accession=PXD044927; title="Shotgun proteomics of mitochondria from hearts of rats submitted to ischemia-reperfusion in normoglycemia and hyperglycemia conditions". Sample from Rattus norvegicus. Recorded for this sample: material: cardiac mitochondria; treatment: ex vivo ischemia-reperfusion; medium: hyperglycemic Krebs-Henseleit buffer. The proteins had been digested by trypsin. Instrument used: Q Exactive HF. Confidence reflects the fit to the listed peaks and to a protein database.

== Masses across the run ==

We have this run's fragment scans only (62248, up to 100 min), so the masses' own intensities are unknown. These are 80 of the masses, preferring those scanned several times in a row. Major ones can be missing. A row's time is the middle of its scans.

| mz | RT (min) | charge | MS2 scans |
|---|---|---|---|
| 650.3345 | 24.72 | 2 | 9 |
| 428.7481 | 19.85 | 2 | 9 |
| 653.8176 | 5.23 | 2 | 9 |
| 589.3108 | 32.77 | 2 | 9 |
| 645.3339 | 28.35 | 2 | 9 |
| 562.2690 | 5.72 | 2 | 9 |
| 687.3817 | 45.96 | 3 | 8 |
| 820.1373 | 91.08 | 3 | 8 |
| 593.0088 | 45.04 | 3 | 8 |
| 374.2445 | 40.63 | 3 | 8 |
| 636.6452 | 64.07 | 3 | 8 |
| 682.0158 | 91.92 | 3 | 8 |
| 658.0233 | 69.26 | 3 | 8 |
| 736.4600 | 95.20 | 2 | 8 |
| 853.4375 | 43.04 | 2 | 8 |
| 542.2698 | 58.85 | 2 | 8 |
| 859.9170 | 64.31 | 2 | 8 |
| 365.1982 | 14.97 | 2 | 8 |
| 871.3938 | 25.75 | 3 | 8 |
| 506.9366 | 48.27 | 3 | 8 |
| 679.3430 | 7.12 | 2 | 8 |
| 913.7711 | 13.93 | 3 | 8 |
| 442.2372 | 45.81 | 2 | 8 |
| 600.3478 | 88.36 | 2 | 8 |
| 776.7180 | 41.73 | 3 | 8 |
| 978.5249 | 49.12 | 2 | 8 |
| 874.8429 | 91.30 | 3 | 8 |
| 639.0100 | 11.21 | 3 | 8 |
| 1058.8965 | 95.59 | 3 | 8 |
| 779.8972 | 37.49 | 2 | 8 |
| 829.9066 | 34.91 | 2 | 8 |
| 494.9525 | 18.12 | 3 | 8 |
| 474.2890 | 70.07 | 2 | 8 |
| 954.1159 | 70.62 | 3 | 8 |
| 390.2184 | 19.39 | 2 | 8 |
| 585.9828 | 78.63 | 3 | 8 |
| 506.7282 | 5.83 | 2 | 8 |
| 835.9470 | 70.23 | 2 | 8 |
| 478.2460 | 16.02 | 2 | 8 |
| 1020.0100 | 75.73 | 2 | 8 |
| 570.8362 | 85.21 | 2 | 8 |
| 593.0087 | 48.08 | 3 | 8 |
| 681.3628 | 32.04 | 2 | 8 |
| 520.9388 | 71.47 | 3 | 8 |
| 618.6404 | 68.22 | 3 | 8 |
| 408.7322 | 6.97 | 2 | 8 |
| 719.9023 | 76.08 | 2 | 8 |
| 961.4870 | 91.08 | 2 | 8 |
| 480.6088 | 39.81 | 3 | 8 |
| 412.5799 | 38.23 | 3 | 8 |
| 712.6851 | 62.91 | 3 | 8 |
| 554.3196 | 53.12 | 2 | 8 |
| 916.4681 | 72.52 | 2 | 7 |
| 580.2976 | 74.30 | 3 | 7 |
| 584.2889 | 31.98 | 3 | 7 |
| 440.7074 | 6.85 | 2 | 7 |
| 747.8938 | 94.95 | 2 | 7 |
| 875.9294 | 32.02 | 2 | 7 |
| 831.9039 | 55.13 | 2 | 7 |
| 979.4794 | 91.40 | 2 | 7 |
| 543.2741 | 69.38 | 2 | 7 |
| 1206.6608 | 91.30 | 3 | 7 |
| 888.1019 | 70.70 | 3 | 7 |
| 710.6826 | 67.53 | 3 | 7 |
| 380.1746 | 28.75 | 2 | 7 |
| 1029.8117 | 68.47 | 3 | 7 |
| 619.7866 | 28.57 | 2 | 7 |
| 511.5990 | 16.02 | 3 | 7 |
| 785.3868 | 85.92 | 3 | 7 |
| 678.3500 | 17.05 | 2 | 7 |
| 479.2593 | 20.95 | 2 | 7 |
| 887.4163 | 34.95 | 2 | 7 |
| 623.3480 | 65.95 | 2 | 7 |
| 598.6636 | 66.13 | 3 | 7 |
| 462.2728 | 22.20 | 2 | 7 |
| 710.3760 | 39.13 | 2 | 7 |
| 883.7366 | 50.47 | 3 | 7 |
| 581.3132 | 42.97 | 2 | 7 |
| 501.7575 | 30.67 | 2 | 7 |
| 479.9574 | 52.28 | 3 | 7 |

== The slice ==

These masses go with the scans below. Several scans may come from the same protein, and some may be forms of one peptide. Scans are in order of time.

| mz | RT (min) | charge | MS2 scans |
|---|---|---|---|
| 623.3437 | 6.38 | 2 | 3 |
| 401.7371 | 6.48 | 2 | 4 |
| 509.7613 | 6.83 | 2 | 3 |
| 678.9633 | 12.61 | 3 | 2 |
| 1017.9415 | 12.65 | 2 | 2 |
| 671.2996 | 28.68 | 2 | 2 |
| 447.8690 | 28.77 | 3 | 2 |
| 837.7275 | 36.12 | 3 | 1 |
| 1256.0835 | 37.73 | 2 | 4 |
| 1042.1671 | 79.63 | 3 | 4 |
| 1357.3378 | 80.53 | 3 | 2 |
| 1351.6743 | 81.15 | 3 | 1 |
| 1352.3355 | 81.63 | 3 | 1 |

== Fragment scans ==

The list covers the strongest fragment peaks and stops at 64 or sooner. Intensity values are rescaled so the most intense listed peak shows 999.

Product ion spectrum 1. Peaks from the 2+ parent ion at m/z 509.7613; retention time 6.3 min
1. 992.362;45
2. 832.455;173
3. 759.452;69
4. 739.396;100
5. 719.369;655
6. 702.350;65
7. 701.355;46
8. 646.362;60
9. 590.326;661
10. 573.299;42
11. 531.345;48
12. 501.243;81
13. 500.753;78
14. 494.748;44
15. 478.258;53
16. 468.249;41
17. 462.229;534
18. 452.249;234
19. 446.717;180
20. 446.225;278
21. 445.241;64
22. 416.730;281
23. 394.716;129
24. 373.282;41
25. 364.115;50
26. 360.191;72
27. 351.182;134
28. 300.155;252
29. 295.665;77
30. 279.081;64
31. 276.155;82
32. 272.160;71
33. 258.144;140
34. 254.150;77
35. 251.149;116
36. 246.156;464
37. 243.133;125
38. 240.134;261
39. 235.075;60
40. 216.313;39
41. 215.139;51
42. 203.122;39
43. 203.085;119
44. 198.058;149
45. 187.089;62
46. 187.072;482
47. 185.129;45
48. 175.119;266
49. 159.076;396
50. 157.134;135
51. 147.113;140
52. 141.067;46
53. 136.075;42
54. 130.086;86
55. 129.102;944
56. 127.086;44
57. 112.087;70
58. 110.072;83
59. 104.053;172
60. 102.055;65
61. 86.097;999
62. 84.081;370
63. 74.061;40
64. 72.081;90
Ion assignments:
86.097 immonium L/I
590.326 y5
719.369 y6
462.229 y4
187.072 b2
246.156 y2
159.076 a2
84.081 immonium K-NH3
416.730 y7++
175.119 y1
240.134 int EK-H2O
300.155 b3
452.249 y8++
832.455 y7
258.144 int EK
157.134 int AL-CO
351.182 y6-H2O++
243.133 int LE
500.753 prec-H2O++
295.665 y5++
360.191 y6++
272.160 a3
112.087 immonium R-NH3
102.055 immonium E
702.350 y6-NH3
215.139 int LE-CO
701.355 y6-H2O
185.129 int AL
573.299 y5-NH3
Possible peptides: {"DALEKSEAR": "confident, 99%"}

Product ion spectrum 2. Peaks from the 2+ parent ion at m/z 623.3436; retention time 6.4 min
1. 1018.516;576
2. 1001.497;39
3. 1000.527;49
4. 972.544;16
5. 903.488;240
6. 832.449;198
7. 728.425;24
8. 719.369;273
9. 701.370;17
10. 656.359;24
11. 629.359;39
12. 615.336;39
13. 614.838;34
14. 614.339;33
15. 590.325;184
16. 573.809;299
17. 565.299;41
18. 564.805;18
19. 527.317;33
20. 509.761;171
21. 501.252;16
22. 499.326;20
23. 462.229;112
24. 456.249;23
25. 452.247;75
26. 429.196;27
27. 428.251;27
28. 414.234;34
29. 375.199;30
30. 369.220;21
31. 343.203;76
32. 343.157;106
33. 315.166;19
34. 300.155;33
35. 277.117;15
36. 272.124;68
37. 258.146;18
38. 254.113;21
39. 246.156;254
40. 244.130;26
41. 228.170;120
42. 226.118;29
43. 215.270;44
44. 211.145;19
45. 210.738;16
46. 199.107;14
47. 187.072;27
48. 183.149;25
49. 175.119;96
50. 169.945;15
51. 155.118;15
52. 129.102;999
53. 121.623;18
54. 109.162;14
Against scan 1, the neutral mass is about 227.16 Da heavier. The peaks in common include that scan's y1, y2, y4, y5, y6, y7 and y8++. Shifted by that mass: scan 1's b2 to 414.234 (b4 here), b3 to 527.317 (b5 here).
Ion assignments:
1018.516 y9
573.809 y10++
719.369 y6
246.156 y2
903.488 y8
832.449 y7
590.325 y5
509.761 y9++
228.170 b2
462.229 y4
175.119 y1
452.247 y8++
1000.527 b9
565.299 y10-NH3++
1001.497 y9-NH3
615.336 prec-H2O++ 2nd isotope
414.234 b4
614.838 prec-H2O++ isotope
300.155 int DAL
527.317 b5
614.339 prec-H2O++
375.199 y3
187.072 int DA
429.196 int DALE
428.251 int KDAL
244.130 int KD
656.359 b6
499.326 a5
211.145 b2-NH3
315.166 int KDA
258.146 int EK
564.805 y10-H2O++
501.252 y9-NH3++
Possible peptides: {"VKDALEKSEAR": "confident, 99%"}

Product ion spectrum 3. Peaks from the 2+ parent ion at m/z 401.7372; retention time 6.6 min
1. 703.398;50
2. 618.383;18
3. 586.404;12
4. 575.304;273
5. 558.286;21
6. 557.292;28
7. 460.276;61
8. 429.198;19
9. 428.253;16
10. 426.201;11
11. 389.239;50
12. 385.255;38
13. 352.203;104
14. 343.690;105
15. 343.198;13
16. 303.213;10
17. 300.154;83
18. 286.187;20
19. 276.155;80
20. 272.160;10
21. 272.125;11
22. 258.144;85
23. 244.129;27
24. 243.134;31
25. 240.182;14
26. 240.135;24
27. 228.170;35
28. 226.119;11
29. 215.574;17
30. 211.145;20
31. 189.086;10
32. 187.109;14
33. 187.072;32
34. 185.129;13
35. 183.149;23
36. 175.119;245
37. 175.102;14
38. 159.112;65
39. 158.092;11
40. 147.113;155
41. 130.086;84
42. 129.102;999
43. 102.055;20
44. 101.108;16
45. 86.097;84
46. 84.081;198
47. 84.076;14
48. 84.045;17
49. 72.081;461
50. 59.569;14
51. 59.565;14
Against scan 2, this peptide measures about 443.21 Da lighter. Shared peaks include that scan's b2. Moved by the same mass: that scan's y5 to 147.113 (y1 here), y6 to 276.155 (y2 here), y7 to 389.239 (y3 here), y8 to 460.276 (y4 here), y9 to 575.304 (y5 here).
Ion assignments:
129.102 y1-H2O
72.081 immonium V
575.304 y5
84.081 immonium K-NH3
147.113 y1
343.690 y6-NH3++
352.203 y6++
258.144 y2-H2O
130.086 y1-NH3
86.097 immonium L/I
300.154 int DAL
276.155 y2
460.276 y4
703.398 y6
389.239 y3
228.170 b2
187.072 int DA
243.134 int LE
557.292 y5-H2O
244.129 int KD
102.055 immonium E
211.145 b2-NH3
429.198 int DALE
84.045 immonium E-H2O
428.253 int KDAL
101.108 immonium K
343.198 b3
185.129 int AL
Possible peptides: {"VKDALEK": "confident, 99%"}

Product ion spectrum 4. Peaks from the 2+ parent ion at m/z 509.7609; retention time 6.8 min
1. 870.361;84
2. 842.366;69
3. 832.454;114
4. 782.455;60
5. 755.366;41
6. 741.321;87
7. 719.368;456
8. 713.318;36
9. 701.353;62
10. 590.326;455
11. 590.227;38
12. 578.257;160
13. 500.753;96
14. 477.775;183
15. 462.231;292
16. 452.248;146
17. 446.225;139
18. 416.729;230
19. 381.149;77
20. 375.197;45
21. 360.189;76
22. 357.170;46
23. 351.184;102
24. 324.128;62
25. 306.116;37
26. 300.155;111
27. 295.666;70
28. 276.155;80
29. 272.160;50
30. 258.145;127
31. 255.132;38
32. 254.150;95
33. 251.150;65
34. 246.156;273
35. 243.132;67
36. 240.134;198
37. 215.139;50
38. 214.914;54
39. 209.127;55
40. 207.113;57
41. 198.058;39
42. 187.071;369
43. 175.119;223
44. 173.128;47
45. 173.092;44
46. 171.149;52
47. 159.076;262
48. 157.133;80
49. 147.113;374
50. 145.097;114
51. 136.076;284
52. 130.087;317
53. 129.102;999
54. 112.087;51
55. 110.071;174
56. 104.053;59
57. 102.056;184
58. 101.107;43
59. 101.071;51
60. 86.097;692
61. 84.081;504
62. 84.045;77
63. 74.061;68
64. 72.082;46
The same precursor as scan 1. Shared peaks include scan 1's y4, y5, y5++, y6, y6++, y7, y7++ and y8++.
Ion assignments:
86.097 immonium L/I
84.081 immonium K-NH3
719.368 y6
590.326 y5
187.071 b2
462.231 y4
246.156 y2
159.076 a2
416.729 y7++
175.119 y1
240.134 int EK-H2O
102.056 immonium E
452.248 y8++
258.145 int EK
832.454 y7
300.155 b3
351.184 y6-H2O++
500.753 prec-H2O++
84.045 immonium E-H2O
360.189 y6++
295.666 y5++
243.132 int LE
701.353 y6-H2O
112.087 immonium R-NH3
215.139 int LE-CO
272.160 a3
375.197 y3
101.107 immonium K
Possible peptides: {"DALEKSEAR": "confident, 99%"}

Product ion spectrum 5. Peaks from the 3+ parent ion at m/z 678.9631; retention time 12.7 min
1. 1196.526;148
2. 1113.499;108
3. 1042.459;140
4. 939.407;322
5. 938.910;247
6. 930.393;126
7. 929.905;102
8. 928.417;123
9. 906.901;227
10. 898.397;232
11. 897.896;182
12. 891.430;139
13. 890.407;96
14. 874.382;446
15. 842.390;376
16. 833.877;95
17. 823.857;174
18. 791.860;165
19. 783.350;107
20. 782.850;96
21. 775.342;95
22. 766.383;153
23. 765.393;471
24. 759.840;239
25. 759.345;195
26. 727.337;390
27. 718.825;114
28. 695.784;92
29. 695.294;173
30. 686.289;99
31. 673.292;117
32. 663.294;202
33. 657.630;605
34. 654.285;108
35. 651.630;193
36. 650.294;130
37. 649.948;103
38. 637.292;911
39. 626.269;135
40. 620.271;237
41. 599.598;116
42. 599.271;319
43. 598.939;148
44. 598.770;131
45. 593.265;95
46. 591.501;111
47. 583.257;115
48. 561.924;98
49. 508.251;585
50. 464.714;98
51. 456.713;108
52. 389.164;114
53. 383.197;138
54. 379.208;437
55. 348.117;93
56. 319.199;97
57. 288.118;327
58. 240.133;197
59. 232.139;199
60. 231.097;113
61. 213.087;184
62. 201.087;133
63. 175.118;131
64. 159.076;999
Ion assignments:
159.076 b2
637.292 y5
657.630 prec-CH4SO+++
508.251 y4
765.393 y6
874.382 y14++
379.208 y3
727.337 y12-CH4SO++
842.390 y14-CH4SO++
288.118 b3
939.407 y15++ isotope
938.910 y15++
759.840 y12++ isotope
620.271 y5-NH3
906.901 y15-CH4SO++
663.294 y11-CH4SO++
232.139 y2
759.345 y12++
213.087 int ET-H2O
823.857 y13++
695.294 y11++
791.860 y13-CH4SO++
1196.526 y10-CH4SO
1042.459 y8
383.197 y6++
626.269 y15+++
201.087 int AE
175.118 y1
930.393 y15-NH3++
928.417 y7
673.292 prec-NH3+++
583.257 y14+++
389.164 b4
231.097 int ET
1113.499 y9
649.948 y16+++
929.905 y15-H2O++
686.289 y11-H2O++
464.714 y7++
775.342 b7
Possible peptides: {"SAETEKEM(ox)ANM(diox)KEEFGR": "probable, 90%"}

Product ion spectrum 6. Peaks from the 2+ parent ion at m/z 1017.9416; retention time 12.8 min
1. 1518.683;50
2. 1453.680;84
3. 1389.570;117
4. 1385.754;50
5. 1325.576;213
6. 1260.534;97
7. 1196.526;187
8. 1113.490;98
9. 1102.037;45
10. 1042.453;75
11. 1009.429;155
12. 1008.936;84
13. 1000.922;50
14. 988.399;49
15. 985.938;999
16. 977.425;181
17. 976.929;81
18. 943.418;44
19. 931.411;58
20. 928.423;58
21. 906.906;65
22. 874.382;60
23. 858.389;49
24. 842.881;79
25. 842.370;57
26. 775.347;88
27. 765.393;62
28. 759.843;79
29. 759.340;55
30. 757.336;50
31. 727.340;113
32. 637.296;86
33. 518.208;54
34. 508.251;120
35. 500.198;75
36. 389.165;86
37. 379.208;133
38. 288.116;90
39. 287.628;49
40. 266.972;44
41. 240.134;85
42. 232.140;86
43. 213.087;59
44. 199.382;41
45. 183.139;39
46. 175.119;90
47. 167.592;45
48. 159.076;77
Same neutral mass as scan 5, in a different charge state and at about the same time. The peaks in common include scan 5's y4, y5, y6, y7, y8, y9, y12++ and y14++.
Ion assignments:
985.938 prec-CH4SO++
1325.576 y11-CH4SO
1009.429 prec-NH3++
379.208 y3
508.251 y4
1389.570 y11
727.340 y12-CH4SO++
1113.490 y9
1260.534 y10
288.116 b3
175.119 y1
775.347 b7
637.296 y5
232.140 y2
389.165 b4
1008.936 prec-H2O++
1453.680 y12-CH4SO
759.843 y12++ isotope
159.076 b2
1042.453 y8
500.198 b5-H2O
765.393 y6
874.382 y14++
928.423 y7
759.340 y12++
518.208 b5
757.336 b7-H2O
Possible peptides: {"SAETEKEM(ox)ANM(diox)KEEFGR": "probable, 90%"}

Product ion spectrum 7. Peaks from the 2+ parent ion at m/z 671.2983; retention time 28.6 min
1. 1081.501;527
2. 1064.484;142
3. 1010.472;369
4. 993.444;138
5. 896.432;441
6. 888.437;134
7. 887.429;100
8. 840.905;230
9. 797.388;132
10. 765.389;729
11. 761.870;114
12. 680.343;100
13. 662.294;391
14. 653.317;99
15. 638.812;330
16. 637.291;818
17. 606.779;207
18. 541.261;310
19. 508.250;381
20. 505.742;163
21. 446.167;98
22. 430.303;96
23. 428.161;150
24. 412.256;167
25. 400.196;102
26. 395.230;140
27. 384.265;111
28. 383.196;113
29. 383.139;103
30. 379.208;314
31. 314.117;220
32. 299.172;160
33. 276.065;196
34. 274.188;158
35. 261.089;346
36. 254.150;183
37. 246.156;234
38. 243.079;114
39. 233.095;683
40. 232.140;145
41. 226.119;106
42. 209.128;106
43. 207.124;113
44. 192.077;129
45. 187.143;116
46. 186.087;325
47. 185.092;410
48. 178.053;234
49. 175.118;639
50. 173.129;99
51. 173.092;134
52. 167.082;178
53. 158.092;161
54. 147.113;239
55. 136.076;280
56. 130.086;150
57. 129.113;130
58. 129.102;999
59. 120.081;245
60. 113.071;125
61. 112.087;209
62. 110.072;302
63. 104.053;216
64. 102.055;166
Against scan 5, the neutral mass is about 693.29 Da lighter. The peaks in common include that scan's y1, y2, y3, y4, y5, y6 and y6++.
Ion assignments:
637.291 y5
765.389 y6
233.095 a2
175.118 y1
1081.501 y9
896.432 y7
662.294 prec-H2O++
508.250 y4
1010.472 y8
261.089 b2
186.087 int AN
379.208 y3
541.261 y9++
120.081 immonium F
314.117 b3-H2O
104.053 immonium M
112.087 immonium R-NH3
606.779 y10++
102.055 a1
505.742 y8++
158.092 y1-NH3
428.161 b4-H2O
232.140 y2
1064.484 y9-NH3
993.444 y8-NH3
129.113 immonium R
243.079 b2-H2O
383.196 y6++
446.167 b4
Possible peptides: {"EMANMKEEFGR": "confident, 99%"}

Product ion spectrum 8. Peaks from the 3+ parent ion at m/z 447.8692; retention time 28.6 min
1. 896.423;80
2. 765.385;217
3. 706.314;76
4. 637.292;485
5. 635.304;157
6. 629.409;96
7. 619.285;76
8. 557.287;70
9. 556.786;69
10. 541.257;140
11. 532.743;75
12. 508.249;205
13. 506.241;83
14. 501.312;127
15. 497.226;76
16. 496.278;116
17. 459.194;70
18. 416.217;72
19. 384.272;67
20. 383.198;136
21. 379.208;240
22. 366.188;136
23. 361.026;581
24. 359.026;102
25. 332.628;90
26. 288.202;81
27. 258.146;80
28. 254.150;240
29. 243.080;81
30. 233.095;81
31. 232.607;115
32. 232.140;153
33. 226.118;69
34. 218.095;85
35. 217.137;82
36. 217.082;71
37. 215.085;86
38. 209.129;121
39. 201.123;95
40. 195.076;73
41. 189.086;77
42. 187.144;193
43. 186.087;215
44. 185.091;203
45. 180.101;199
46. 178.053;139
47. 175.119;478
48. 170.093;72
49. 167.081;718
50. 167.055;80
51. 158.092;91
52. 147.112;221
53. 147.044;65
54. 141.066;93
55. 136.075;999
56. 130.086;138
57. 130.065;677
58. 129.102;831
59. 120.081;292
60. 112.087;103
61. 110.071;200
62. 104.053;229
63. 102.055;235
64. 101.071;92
Same neutral mass as scan 7, in a different charge state and at about the same time. Recurring here: scan 7's y2, y3, y4, y5, y6, y6++, y7 and y9++.
Ion assignments:
637.292 y5
175.119 y1
120.081 immonium F
379.208 y3
102.055 a1
104.053 immonium M
765.385 y6
508.249 y4
232.140 y2
541.257 y9++
383.198 y6++
112.087 immonium R-NH3
158.092 y1-NH3
233.095 a2
243.080 b2-H2O
896.423 y7
619.285 y5-H2O
497.226 y8-NH3++
532.743 y9-NH3++
Possible peptides: {"EMANMKEEFGR": "confident, 99%"}

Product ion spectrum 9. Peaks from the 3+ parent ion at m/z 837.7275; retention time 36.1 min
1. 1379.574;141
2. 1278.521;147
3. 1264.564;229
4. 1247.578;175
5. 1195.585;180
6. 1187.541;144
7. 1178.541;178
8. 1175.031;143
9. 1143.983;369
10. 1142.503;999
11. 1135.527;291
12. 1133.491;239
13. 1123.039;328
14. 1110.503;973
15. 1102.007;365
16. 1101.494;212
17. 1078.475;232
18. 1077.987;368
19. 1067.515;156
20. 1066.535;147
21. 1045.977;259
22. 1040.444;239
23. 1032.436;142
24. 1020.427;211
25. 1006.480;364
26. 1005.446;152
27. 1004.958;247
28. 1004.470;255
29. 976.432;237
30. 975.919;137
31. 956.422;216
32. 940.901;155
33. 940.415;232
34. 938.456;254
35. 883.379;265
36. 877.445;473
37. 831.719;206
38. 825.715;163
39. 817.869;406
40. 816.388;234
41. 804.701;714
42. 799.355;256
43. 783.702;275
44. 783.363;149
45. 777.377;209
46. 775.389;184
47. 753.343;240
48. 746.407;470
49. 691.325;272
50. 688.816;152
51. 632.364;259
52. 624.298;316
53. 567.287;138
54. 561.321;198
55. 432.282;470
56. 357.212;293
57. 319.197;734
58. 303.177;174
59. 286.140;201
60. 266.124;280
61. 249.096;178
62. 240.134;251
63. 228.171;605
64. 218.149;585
Ion assignments:
1142.503 y19++
1110.503 y19-CH4SO++
319.197 y3
804.701 y20+++
228.171 b2
218.149 y2
877.445 y8
746.407 y7
432.282 y4
817.869 b13++
1077.987 y18++
1006.480 y9
624.298 b10++
357.212 b3
1135.527 y10
883.379 b14++
632.364 y6
1045.977 y18-CH4SO++
1004.470 y17++
753.343 b12++
1040.444 b17++
1133.491 y19-H2O++
816.388 prec-CH4SO+++
940.415 b15++
1264.564 y11
831.719 prec-H2O+++
561.321 y5
1247.578 b10
688.816 b11++
1379.574 y12
975.919 b16++
Possible peptides: {"VKEM(ox)TERLEDEEEMNAELTAK": "confident, 99%"}

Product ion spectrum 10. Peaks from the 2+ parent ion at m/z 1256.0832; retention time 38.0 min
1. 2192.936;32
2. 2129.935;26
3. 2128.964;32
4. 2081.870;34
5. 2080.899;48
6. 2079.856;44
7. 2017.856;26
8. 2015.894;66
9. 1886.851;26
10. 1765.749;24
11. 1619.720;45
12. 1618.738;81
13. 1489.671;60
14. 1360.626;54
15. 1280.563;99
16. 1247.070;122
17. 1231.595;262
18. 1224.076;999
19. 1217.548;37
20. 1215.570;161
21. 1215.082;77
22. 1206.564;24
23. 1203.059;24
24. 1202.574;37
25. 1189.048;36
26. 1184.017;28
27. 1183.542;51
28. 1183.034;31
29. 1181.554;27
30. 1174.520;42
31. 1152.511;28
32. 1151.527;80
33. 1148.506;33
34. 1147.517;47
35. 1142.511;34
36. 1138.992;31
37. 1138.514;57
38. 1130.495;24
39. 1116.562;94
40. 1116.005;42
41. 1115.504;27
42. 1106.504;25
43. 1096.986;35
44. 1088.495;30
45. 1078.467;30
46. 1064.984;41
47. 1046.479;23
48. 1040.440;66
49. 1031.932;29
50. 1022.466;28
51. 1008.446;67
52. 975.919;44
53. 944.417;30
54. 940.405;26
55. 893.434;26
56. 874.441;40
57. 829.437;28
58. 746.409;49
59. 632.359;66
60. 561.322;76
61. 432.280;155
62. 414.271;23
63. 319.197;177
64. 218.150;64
Same neutral mass as scan 9, at another charge, but 2 min later. A modification may sit on another residue here, which would move the fragments between the two sites. The peaks in common include that scan's b17++, y2, y3, y4, y5, y6, y7 and y19++.
Ion assignments:
1224.076 prec-CH4SO++
1231.595 b10
319.197 y3
432.280 y4
1247.070 prec-H2O++
1280.563 y11
1116.562 b9
1618.738 b13
1151.527 y10
561.322 y5
1040.440 b17++
632.359 y6
218.150 y2
1489.671 b12
1138.514 b19-H2O++
1360.626 b11
1183.542 b20++ isotope
746.409 y7
1147.517 b19++
1619.720 y14-H2O
975.919 b16++
2079.856 b17
1174.520 b20-NH3++
874.441 b7
1096.986 b18++
1142.511 y19++
2192.936 b18
2128.964 b18-CH4SO
1183.034 b20++
1138.992 b19-NH3++
1088.495 b18-NH3++
1031.932 b17-NH3++
829.437 y8-CH4SO
1022.466 y9
893.434 y8
940.405 b15++
1765.749 b14
1206.564 y20++
414.271 y4-H2O
Possible peptides: {"VKEMTERLEDEEEM(ox)NAELTAK": "confident, 99%"}

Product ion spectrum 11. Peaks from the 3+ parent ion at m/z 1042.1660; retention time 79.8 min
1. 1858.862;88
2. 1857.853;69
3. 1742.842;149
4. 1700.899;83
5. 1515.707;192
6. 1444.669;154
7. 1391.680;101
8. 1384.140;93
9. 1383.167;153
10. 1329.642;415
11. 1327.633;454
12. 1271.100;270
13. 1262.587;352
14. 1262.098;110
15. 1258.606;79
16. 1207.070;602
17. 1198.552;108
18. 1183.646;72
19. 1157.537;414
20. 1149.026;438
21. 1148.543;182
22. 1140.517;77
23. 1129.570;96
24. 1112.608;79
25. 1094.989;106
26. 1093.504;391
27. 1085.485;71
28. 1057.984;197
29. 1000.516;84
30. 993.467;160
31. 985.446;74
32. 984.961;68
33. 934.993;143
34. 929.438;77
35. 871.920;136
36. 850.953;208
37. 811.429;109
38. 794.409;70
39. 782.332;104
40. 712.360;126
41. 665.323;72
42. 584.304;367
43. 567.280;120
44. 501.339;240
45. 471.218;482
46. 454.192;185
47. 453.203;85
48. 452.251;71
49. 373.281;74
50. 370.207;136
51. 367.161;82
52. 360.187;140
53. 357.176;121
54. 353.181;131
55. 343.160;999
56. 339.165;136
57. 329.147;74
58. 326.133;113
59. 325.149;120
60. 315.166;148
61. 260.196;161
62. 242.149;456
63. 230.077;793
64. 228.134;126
Ion assignments:
343.160 b3
230.077 b2
1207.070 y20++
471.218 b4
242.149 int LQ
1327.633 y22++
1149.026 y19-NH3++
1329.642 y10
1157.537 y19++
1093.504 y18++
584.304 b5
1262.587 y21-NH3++
1271.100 y21++
501.339 y4
1057.984 y17++
1515.707 y12
454.192 b4-NH3
260.196 y2
993.467 y16++
1444.669 y11
1383.167 y23-NH3++
1742.842 y14
315.166 a3
871.920 y14++
370.207 int QLQ
228.134 int QV
712.360 b6
357.176 int DLQ
567.280 b5-NH3
325.149 b3-H2O
326.133 b3-NH3
1262.098 y21-H2O++
811.429 b7
1198.552 y20-NH3++
1391.680 y23++
1129.570 y8
1858.862 y15 isotope
453.203 b4-H2O
1000.516 y7
1258.606 y9
929.438 y15++
329.147 int QAE
373.281 y3
665.323 y10++
794.409 b7-NH3
1857.853 y15
Possible peptides: {"NDLQLQVQAEQDNLADAEERC(nem)DQLIK": "confident, 99%"}

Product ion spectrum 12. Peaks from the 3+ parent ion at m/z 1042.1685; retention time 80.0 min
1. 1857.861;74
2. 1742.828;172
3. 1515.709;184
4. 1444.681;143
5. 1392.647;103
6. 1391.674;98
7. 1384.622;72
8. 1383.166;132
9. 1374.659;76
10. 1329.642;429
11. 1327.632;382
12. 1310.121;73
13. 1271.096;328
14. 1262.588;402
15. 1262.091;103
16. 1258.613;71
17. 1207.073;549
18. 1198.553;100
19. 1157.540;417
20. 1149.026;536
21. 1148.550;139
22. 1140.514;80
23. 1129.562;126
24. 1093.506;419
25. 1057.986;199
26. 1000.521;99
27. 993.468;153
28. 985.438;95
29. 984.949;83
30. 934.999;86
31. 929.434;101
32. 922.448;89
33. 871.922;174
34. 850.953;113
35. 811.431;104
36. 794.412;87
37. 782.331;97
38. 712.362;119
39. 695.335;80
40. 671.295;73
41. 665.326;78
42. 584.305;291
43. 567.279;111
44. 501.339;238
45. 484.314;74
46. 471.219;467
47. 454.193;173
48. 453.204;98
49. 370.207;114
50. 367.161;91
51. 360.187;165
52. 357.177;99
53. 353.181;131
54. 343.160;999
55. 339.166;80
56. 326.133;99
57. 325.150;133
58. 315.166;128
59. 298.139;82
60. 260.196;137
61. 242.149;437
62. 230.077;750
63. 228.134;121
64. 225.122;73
The same precursor as scan 11 and at about the same time. Shared peaks include that scan's y16++, y17++, y18++, y19++, y20++, y21++, y22++ and y23++.
Ion assignments:
343.160 b3
230.077 b2
1207.073 y20++
1149.026 y19-NH3++
471.219 b4
242.149 int LQ
1329.642 y10
1093.506 y18++
1157.540 y19++
1262.588 y21-NH3++
1327.632 y22++
1271.096 y21++
584.305 b5
501.339 y4
1057.986 y17++
1515.709 y12
871.922 y14++
454.193 b4-NH3
1742.828 y14
993.468 y16++
1444.681 y11
260.196 y2
325.150 b3-H2O
1383.166 y23-NH3++
315.166 a3
1129.562 y8
228.134 int QV
712.362 b6
370.207 int QLQ
567.279 b5-NH3
811.431 b7
1262.091 y21-H2O++
929.434 y15++
1198.553 y20-NH3++
357.177 int DLQ
1000.521 y7
326.133 b3-NH3
453.204 b4-H2O
1391.674 y23++
794.412 b7-NH3
984.949 y16-NH3++
695.335 b6-NH3
665.326 y10++
484.314 y4-NH3
1857.861 y15
1258.613 y9
Possible peptides: {"NDLQLQVQAEQDNLADAEERC(nem)DQLIK": "confident, 99%"}

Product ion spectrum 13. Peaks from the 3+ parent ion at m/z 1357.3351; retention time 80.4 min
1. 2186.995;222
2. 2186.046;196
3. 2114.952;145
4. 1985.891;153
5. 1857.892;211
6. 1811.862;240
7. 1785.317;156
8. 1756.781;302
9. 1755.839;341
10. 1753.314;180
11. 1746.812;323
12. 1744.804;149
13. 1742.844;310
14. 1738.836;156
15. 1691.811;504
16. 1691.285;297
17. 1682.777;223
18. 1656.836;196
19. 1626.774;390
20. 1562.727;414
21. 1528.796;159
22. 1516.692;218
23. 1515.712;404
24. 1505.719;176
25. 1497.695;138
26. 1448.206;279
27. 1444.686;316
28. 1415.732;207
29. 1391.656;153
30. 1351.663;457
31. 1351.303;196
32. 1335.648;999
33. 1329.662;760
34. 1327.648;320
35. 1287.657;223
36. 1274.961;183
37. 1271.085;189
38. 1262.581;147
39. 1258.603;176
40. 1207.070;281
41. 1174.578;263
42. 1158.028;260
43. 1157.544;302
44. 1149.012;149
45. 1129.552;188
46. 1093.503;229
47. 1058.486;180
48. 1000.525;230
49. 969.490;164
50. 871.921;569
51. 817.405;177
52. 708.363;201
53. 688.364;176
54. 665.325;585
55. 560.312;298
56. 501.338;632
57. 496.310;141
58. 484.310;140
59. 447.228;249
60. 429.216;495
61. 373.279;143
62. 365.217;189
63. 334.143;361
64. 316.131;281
Ion assignments:
1329.662 y10
501.338 y4
665.325 y10++
871.921 y14++
429.216 b4-H2O
1562.727 y26++
1515.712 y12
1626.774 y27++
334.143 b3
1746.812 y29-NH3++
1327.648 y22++
1444.686 y11
1742.844 y14
1157.544 y19++
560.312 b5
1691.285 y28++
316.131 b3-H2O
1207.070 y20++
1448.206 y24++
1174.578 b10
447.228 b4
1811.862 y30++
1000.525 y7
1093.503 y18++
1287.657 b11
1682.777 y28-NH3++
1857.892 y15
1415.732 b12
708.363 b12++
1351.303 prec-NH3+++
2186.046 y18
1656.836 b14
1271.085 y21++
1129.552 y8
1274.961 y32+++
817.405 b7
688.364 b6
1505.719 y25++
1258.603 y9
969.490 b17-NH3++
1528.796 b13
1985.891 y16
1391.656 y23++
1149.012 y19-NH3++
1262.581 y21-NH3++
2114.952 y17
373.279 y3
496.310 b5-CH4SO
484.310 y4-NH3
1497.695 y12-H2O
Possible peptides: {"M(ox)VSLLQEKNDLQLQVQAEQDNLADAEERC(nem)DQLIK picked at isotope +1": "confident, 99%"}

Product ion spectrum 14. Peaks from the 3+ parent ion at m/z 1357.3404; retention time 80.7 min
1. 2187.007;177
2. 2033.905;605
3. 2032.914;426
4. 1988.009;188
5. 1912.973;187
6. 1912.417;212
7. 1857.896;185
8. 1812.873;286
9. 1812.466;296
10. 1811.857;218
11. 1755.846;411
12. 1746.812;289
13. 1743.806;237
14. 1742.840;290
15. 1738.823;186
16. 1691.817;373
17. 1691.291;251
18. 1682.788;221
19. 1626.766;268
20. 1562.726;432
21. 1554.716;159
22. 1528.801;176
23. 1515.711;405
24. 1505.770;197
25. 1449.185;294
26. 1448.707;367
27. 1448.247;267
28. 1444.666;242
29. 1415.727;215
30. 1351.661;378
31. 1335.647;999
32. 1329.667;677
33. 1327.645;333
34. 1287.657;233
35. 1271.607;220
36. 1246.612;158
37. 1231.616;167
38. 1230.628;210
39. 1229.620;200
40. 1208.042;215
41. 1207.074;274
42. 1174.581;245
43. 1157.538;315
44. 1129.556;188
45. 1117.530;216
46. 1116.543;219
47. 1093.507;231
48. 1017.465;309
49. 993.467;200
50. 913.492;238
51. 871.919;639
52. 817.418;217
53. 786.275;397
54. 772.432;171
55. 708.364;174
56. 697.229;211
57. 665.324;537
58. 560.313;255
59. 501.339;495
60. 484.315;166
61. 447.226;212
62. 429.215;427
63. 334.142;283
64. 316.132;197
Ion assignments:
1329.667 y10
871.919 y14++
665.324 y10++
501.339 y4
1562.726 y26++
429.215 b4-H2O
1515.711 y12
1327.645 y22++
1157.538 y19++
1742.840 y14
1746.812 y29-NH3++
334.142 b3
1207.074 y20++
1626.766 y27++
560.313 b5
1691.291 y28++
1174.581 b10
1444.666 y11
1287.657 b11
1093.507 y18++
1682.788 y28-NH3++
1811.857 y30++
817.418 b7
1415.727 b12
447.226 b4
993.467 y16++
316.132 b3-H2O
1129.556 y8
1857.896 y15
1528.801 b13
708.364 b12++
484.315 y4-NH3
Possible peptides: {"M(ox)VSLLQEKNDLQLQVQAEQDNLADAEERC(nem)DQLIK picked at isotope +1": "possible, 45%", "M(ox)VSLLQEKNDLQLQ(deam)VQAEQDNLADAEERC(nem)DQLIK": "possible, 45%", "M(ox)VSLLQEKNDLQLQVQ(deam)AEQDNLADAEERC(nem)DQLIK": "unlikely, 5%"}

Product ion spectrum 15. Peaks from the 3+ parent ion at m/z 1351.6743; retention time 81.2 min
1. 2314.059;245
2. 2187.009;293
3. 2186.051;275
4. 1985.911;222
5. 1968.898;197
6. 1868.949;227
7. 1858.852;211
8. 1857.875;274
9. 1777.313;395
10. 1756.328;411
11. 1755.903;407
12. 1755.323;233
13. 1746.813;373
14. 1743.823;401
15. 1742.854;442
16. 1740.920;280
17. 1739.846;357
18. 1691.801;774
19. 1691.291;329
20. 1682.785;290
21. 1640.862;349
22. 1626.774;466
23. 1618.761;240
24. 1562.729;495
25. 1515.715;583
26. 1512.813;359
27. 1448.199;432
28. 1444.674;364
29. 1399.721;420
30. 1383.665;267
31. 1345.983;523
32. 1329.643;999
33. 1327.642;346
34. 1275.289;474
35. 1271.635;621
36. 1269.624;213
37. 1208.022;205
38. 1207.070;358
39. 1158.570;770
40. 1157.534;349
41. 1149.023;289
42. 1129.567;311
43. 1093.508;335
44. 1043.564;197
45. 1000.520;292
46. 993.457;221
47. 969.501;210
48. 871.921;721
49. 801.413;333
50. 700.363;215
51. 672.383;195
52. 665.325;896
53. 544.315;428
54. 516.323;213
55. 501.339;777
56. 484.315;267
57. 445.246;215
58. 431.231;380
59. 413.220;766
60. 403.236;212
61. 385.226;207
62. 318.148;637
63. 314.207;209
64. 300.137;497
Relative to scan 12, the neutral mass is about 928.52 Da heavier. Shared peaks include scan 12's y14, y14++, y15, y16++, y18++, y19++, y20++ and y22++. Shifted by that mass: scan 12's b2 to 1158.570 (b10 here), b4 to 1399.721 (b12 here), b5 to 1512.813 (b13 here), b6 to 1640.862 (b14 here).
Ion assignments:
1329.643 y10
665.325 y10++
501.339 y4
1691.801 y28++ isotope
1158.570 b10
413.220 b4-H2O
871.921 y14++
318.148 b3
1515.715 y12
1345.983 prec-NH3+++
300.137 b3-H2O
1562.729 y26++
1626.774 y27++
1742.854 y14
1448.199 y24++
544.315 b5
1399.721 b12
431.231 b4
1746.813 y29-NH3++
1444.674 y11
1512.813 b13
1207.070 y20++
1640.862 b14
1157.534 y19++
1327.642 y22++
1093.508 y18++
801.413 b7
1691.291 y28++
1129.567 y8
1000.520 y7
1682.785 y28-NH3++
1149.023 y19-NH3++
1857.875 y15
484.315 y4-NH3
2314.059 y19
1755.323 y29++
1985.911 y16
993.457 y16++
700.363 b12++
1269.624 b22++
516.323 a5
403.236 a4
314.207 int SLL
1043.564 b9
1968.898 y16-NH3
672.383 b6
Possible peptides: {"MVSLLQEKNDLQLQVQAEQDNLADAEERC(nem)DQLIK": "confident, 99%"}

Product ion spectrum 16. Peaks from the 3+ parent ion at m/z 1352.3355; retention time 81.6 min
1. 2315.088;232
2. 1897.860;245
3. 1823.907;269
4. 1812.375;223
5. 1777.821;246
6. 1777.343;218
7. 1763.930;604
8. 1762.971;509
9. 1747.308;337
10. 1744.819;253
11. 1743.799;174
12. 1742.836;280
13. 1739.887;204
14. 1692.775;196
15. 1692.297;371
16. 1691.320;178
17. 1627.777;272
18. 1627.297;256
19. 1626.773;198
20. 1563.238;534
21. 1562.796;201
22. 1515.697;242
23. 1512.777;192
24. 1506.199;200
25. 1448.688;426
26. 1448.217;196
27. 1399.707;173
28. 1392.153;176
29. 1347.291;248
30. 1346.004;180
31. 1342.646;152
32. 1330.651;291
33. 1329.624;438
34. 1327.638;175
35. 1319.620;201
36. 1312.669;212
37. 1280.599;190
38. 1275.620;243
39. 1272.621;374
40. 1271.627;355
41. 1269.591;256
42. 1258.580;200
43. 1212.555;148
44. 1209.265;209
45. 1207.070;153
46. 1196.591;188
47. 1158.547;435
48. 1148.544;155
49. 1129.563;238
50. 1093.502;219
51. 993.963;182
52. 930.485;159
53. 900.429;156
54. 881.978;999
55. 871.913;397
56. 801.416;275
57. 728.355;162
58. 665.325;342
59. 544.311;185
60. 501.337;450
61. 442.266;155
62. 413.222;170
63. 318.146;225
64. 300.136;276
Ion assignments:
1563.238 y26++
501.337 y4
1329.624 y10
1448.688 y24++
871.913 y14++
665.325 y10++
1747.308 y29-NH3++
1742.836 y14
300.136 b3-H2O
801.416 b7
1627.297 y27++
1897.860 b32++
1515.697 y12
1129.563 y8
318.146 b3
1812.375 y30++
1093.502 y18++
1777.343 b30++
1319.620 y22-NH3++
1258.580 y9
1506.199 y25++
1512.777 b13
544.311 b5
1346.004 prec-H2O+++
1392.153 y23++
1399.707 b12
413.222 b4-H2O
1148.544 y19-H2O++
442.266 int SLLQ
1207.070 y20++
Possible peptides: {"MVSLLQEKNDLQLQ(deam)VQAEQDNLADAEERC(nem)DQLIK picked at isotope +1": "possible, 40%", "MVSLLQEKNDLQ(deam)LQVQAEQDNLADAEERC(nem)DQLIK picked at isotope +1": "unlikely, 30%", "MVSLLQEKNDLQLQVQ(deam)AEQDNLADAEERC(nem)DQLIK picked at isotope +1": "unlikely, 10%", "MVSLLQEKNDLQLQVQAEQDNLADAEERC(nem)DQLIK picked at isotope +2": "unlikely, 5%"}

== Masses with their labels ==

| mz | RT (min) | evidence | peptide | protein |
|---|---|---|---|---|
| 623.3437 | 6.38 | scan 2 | VKDALEKSEAR | Myh6 (or a close relative) |
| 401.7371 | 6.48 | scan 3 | VKDALEK | Myh6 (or a close relative) |
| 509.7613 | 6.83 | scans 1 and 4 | DALEKSEAR | Myh6 (or a close relative) |
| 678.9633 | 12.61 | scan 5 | SAETEKEM(ox)ANM(diox)KEEFGR | Myh6 (or a close relative) |
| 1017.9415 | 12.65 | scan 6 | SAETEKEM(ox)ANM(diox)KEEFGR | Myh6 (or a close relative) |
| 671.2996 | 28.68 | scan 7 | EMANMKEEFGR | Myh6 (or a close relative) |
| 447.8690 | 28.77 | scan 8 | EMANMKEEFGR | Myh6 (or a close relative) |
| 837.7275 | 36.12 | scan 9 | VKEM(ox)TERLEDEEEMNAELTAK | Myh6 (or a close relative) |
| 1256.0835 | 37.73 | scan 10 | VKEMTERLEDEEEM(ox)NAELTAK | Myh6 (or a close relative) |
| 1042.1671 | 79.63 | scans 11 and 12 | NDLQLQVQAEQDNLADAEERC(nem)DQLIK | Myh6 (or a close relative) |
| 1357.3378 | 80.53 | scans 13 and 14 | M(ox)VSLLQEKNDLQLQVQAEQDNLADAEERC(nem)DQLIK picked at isotope +1 | Myh6 (or a close relative) |
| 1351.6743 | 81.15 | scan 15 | MVSLLQEKNDLQLQVQAEQDNLADAEERC(nem)DQLIK | Myh6 (or a close relative) |
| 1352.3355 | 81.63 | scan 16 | MVSLLQEKNDLQLQ(deam)VQAEQDNLADAEERC(nem)DQLIK picked at isotope +1 (uncertain) | Myh6 (or a close relative) |

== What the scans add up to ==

- Scans 1, 2, 3, 4, 5, 6, 7, 8, 9, 10, 11, 12, 13, 14, 15 and 16: 8 peptides of Myosin-6 (Myh6, P02563). These scans cover residues 843-870, 878-911 and 920-940 of its 1938 residues. Each could also come from a close relative.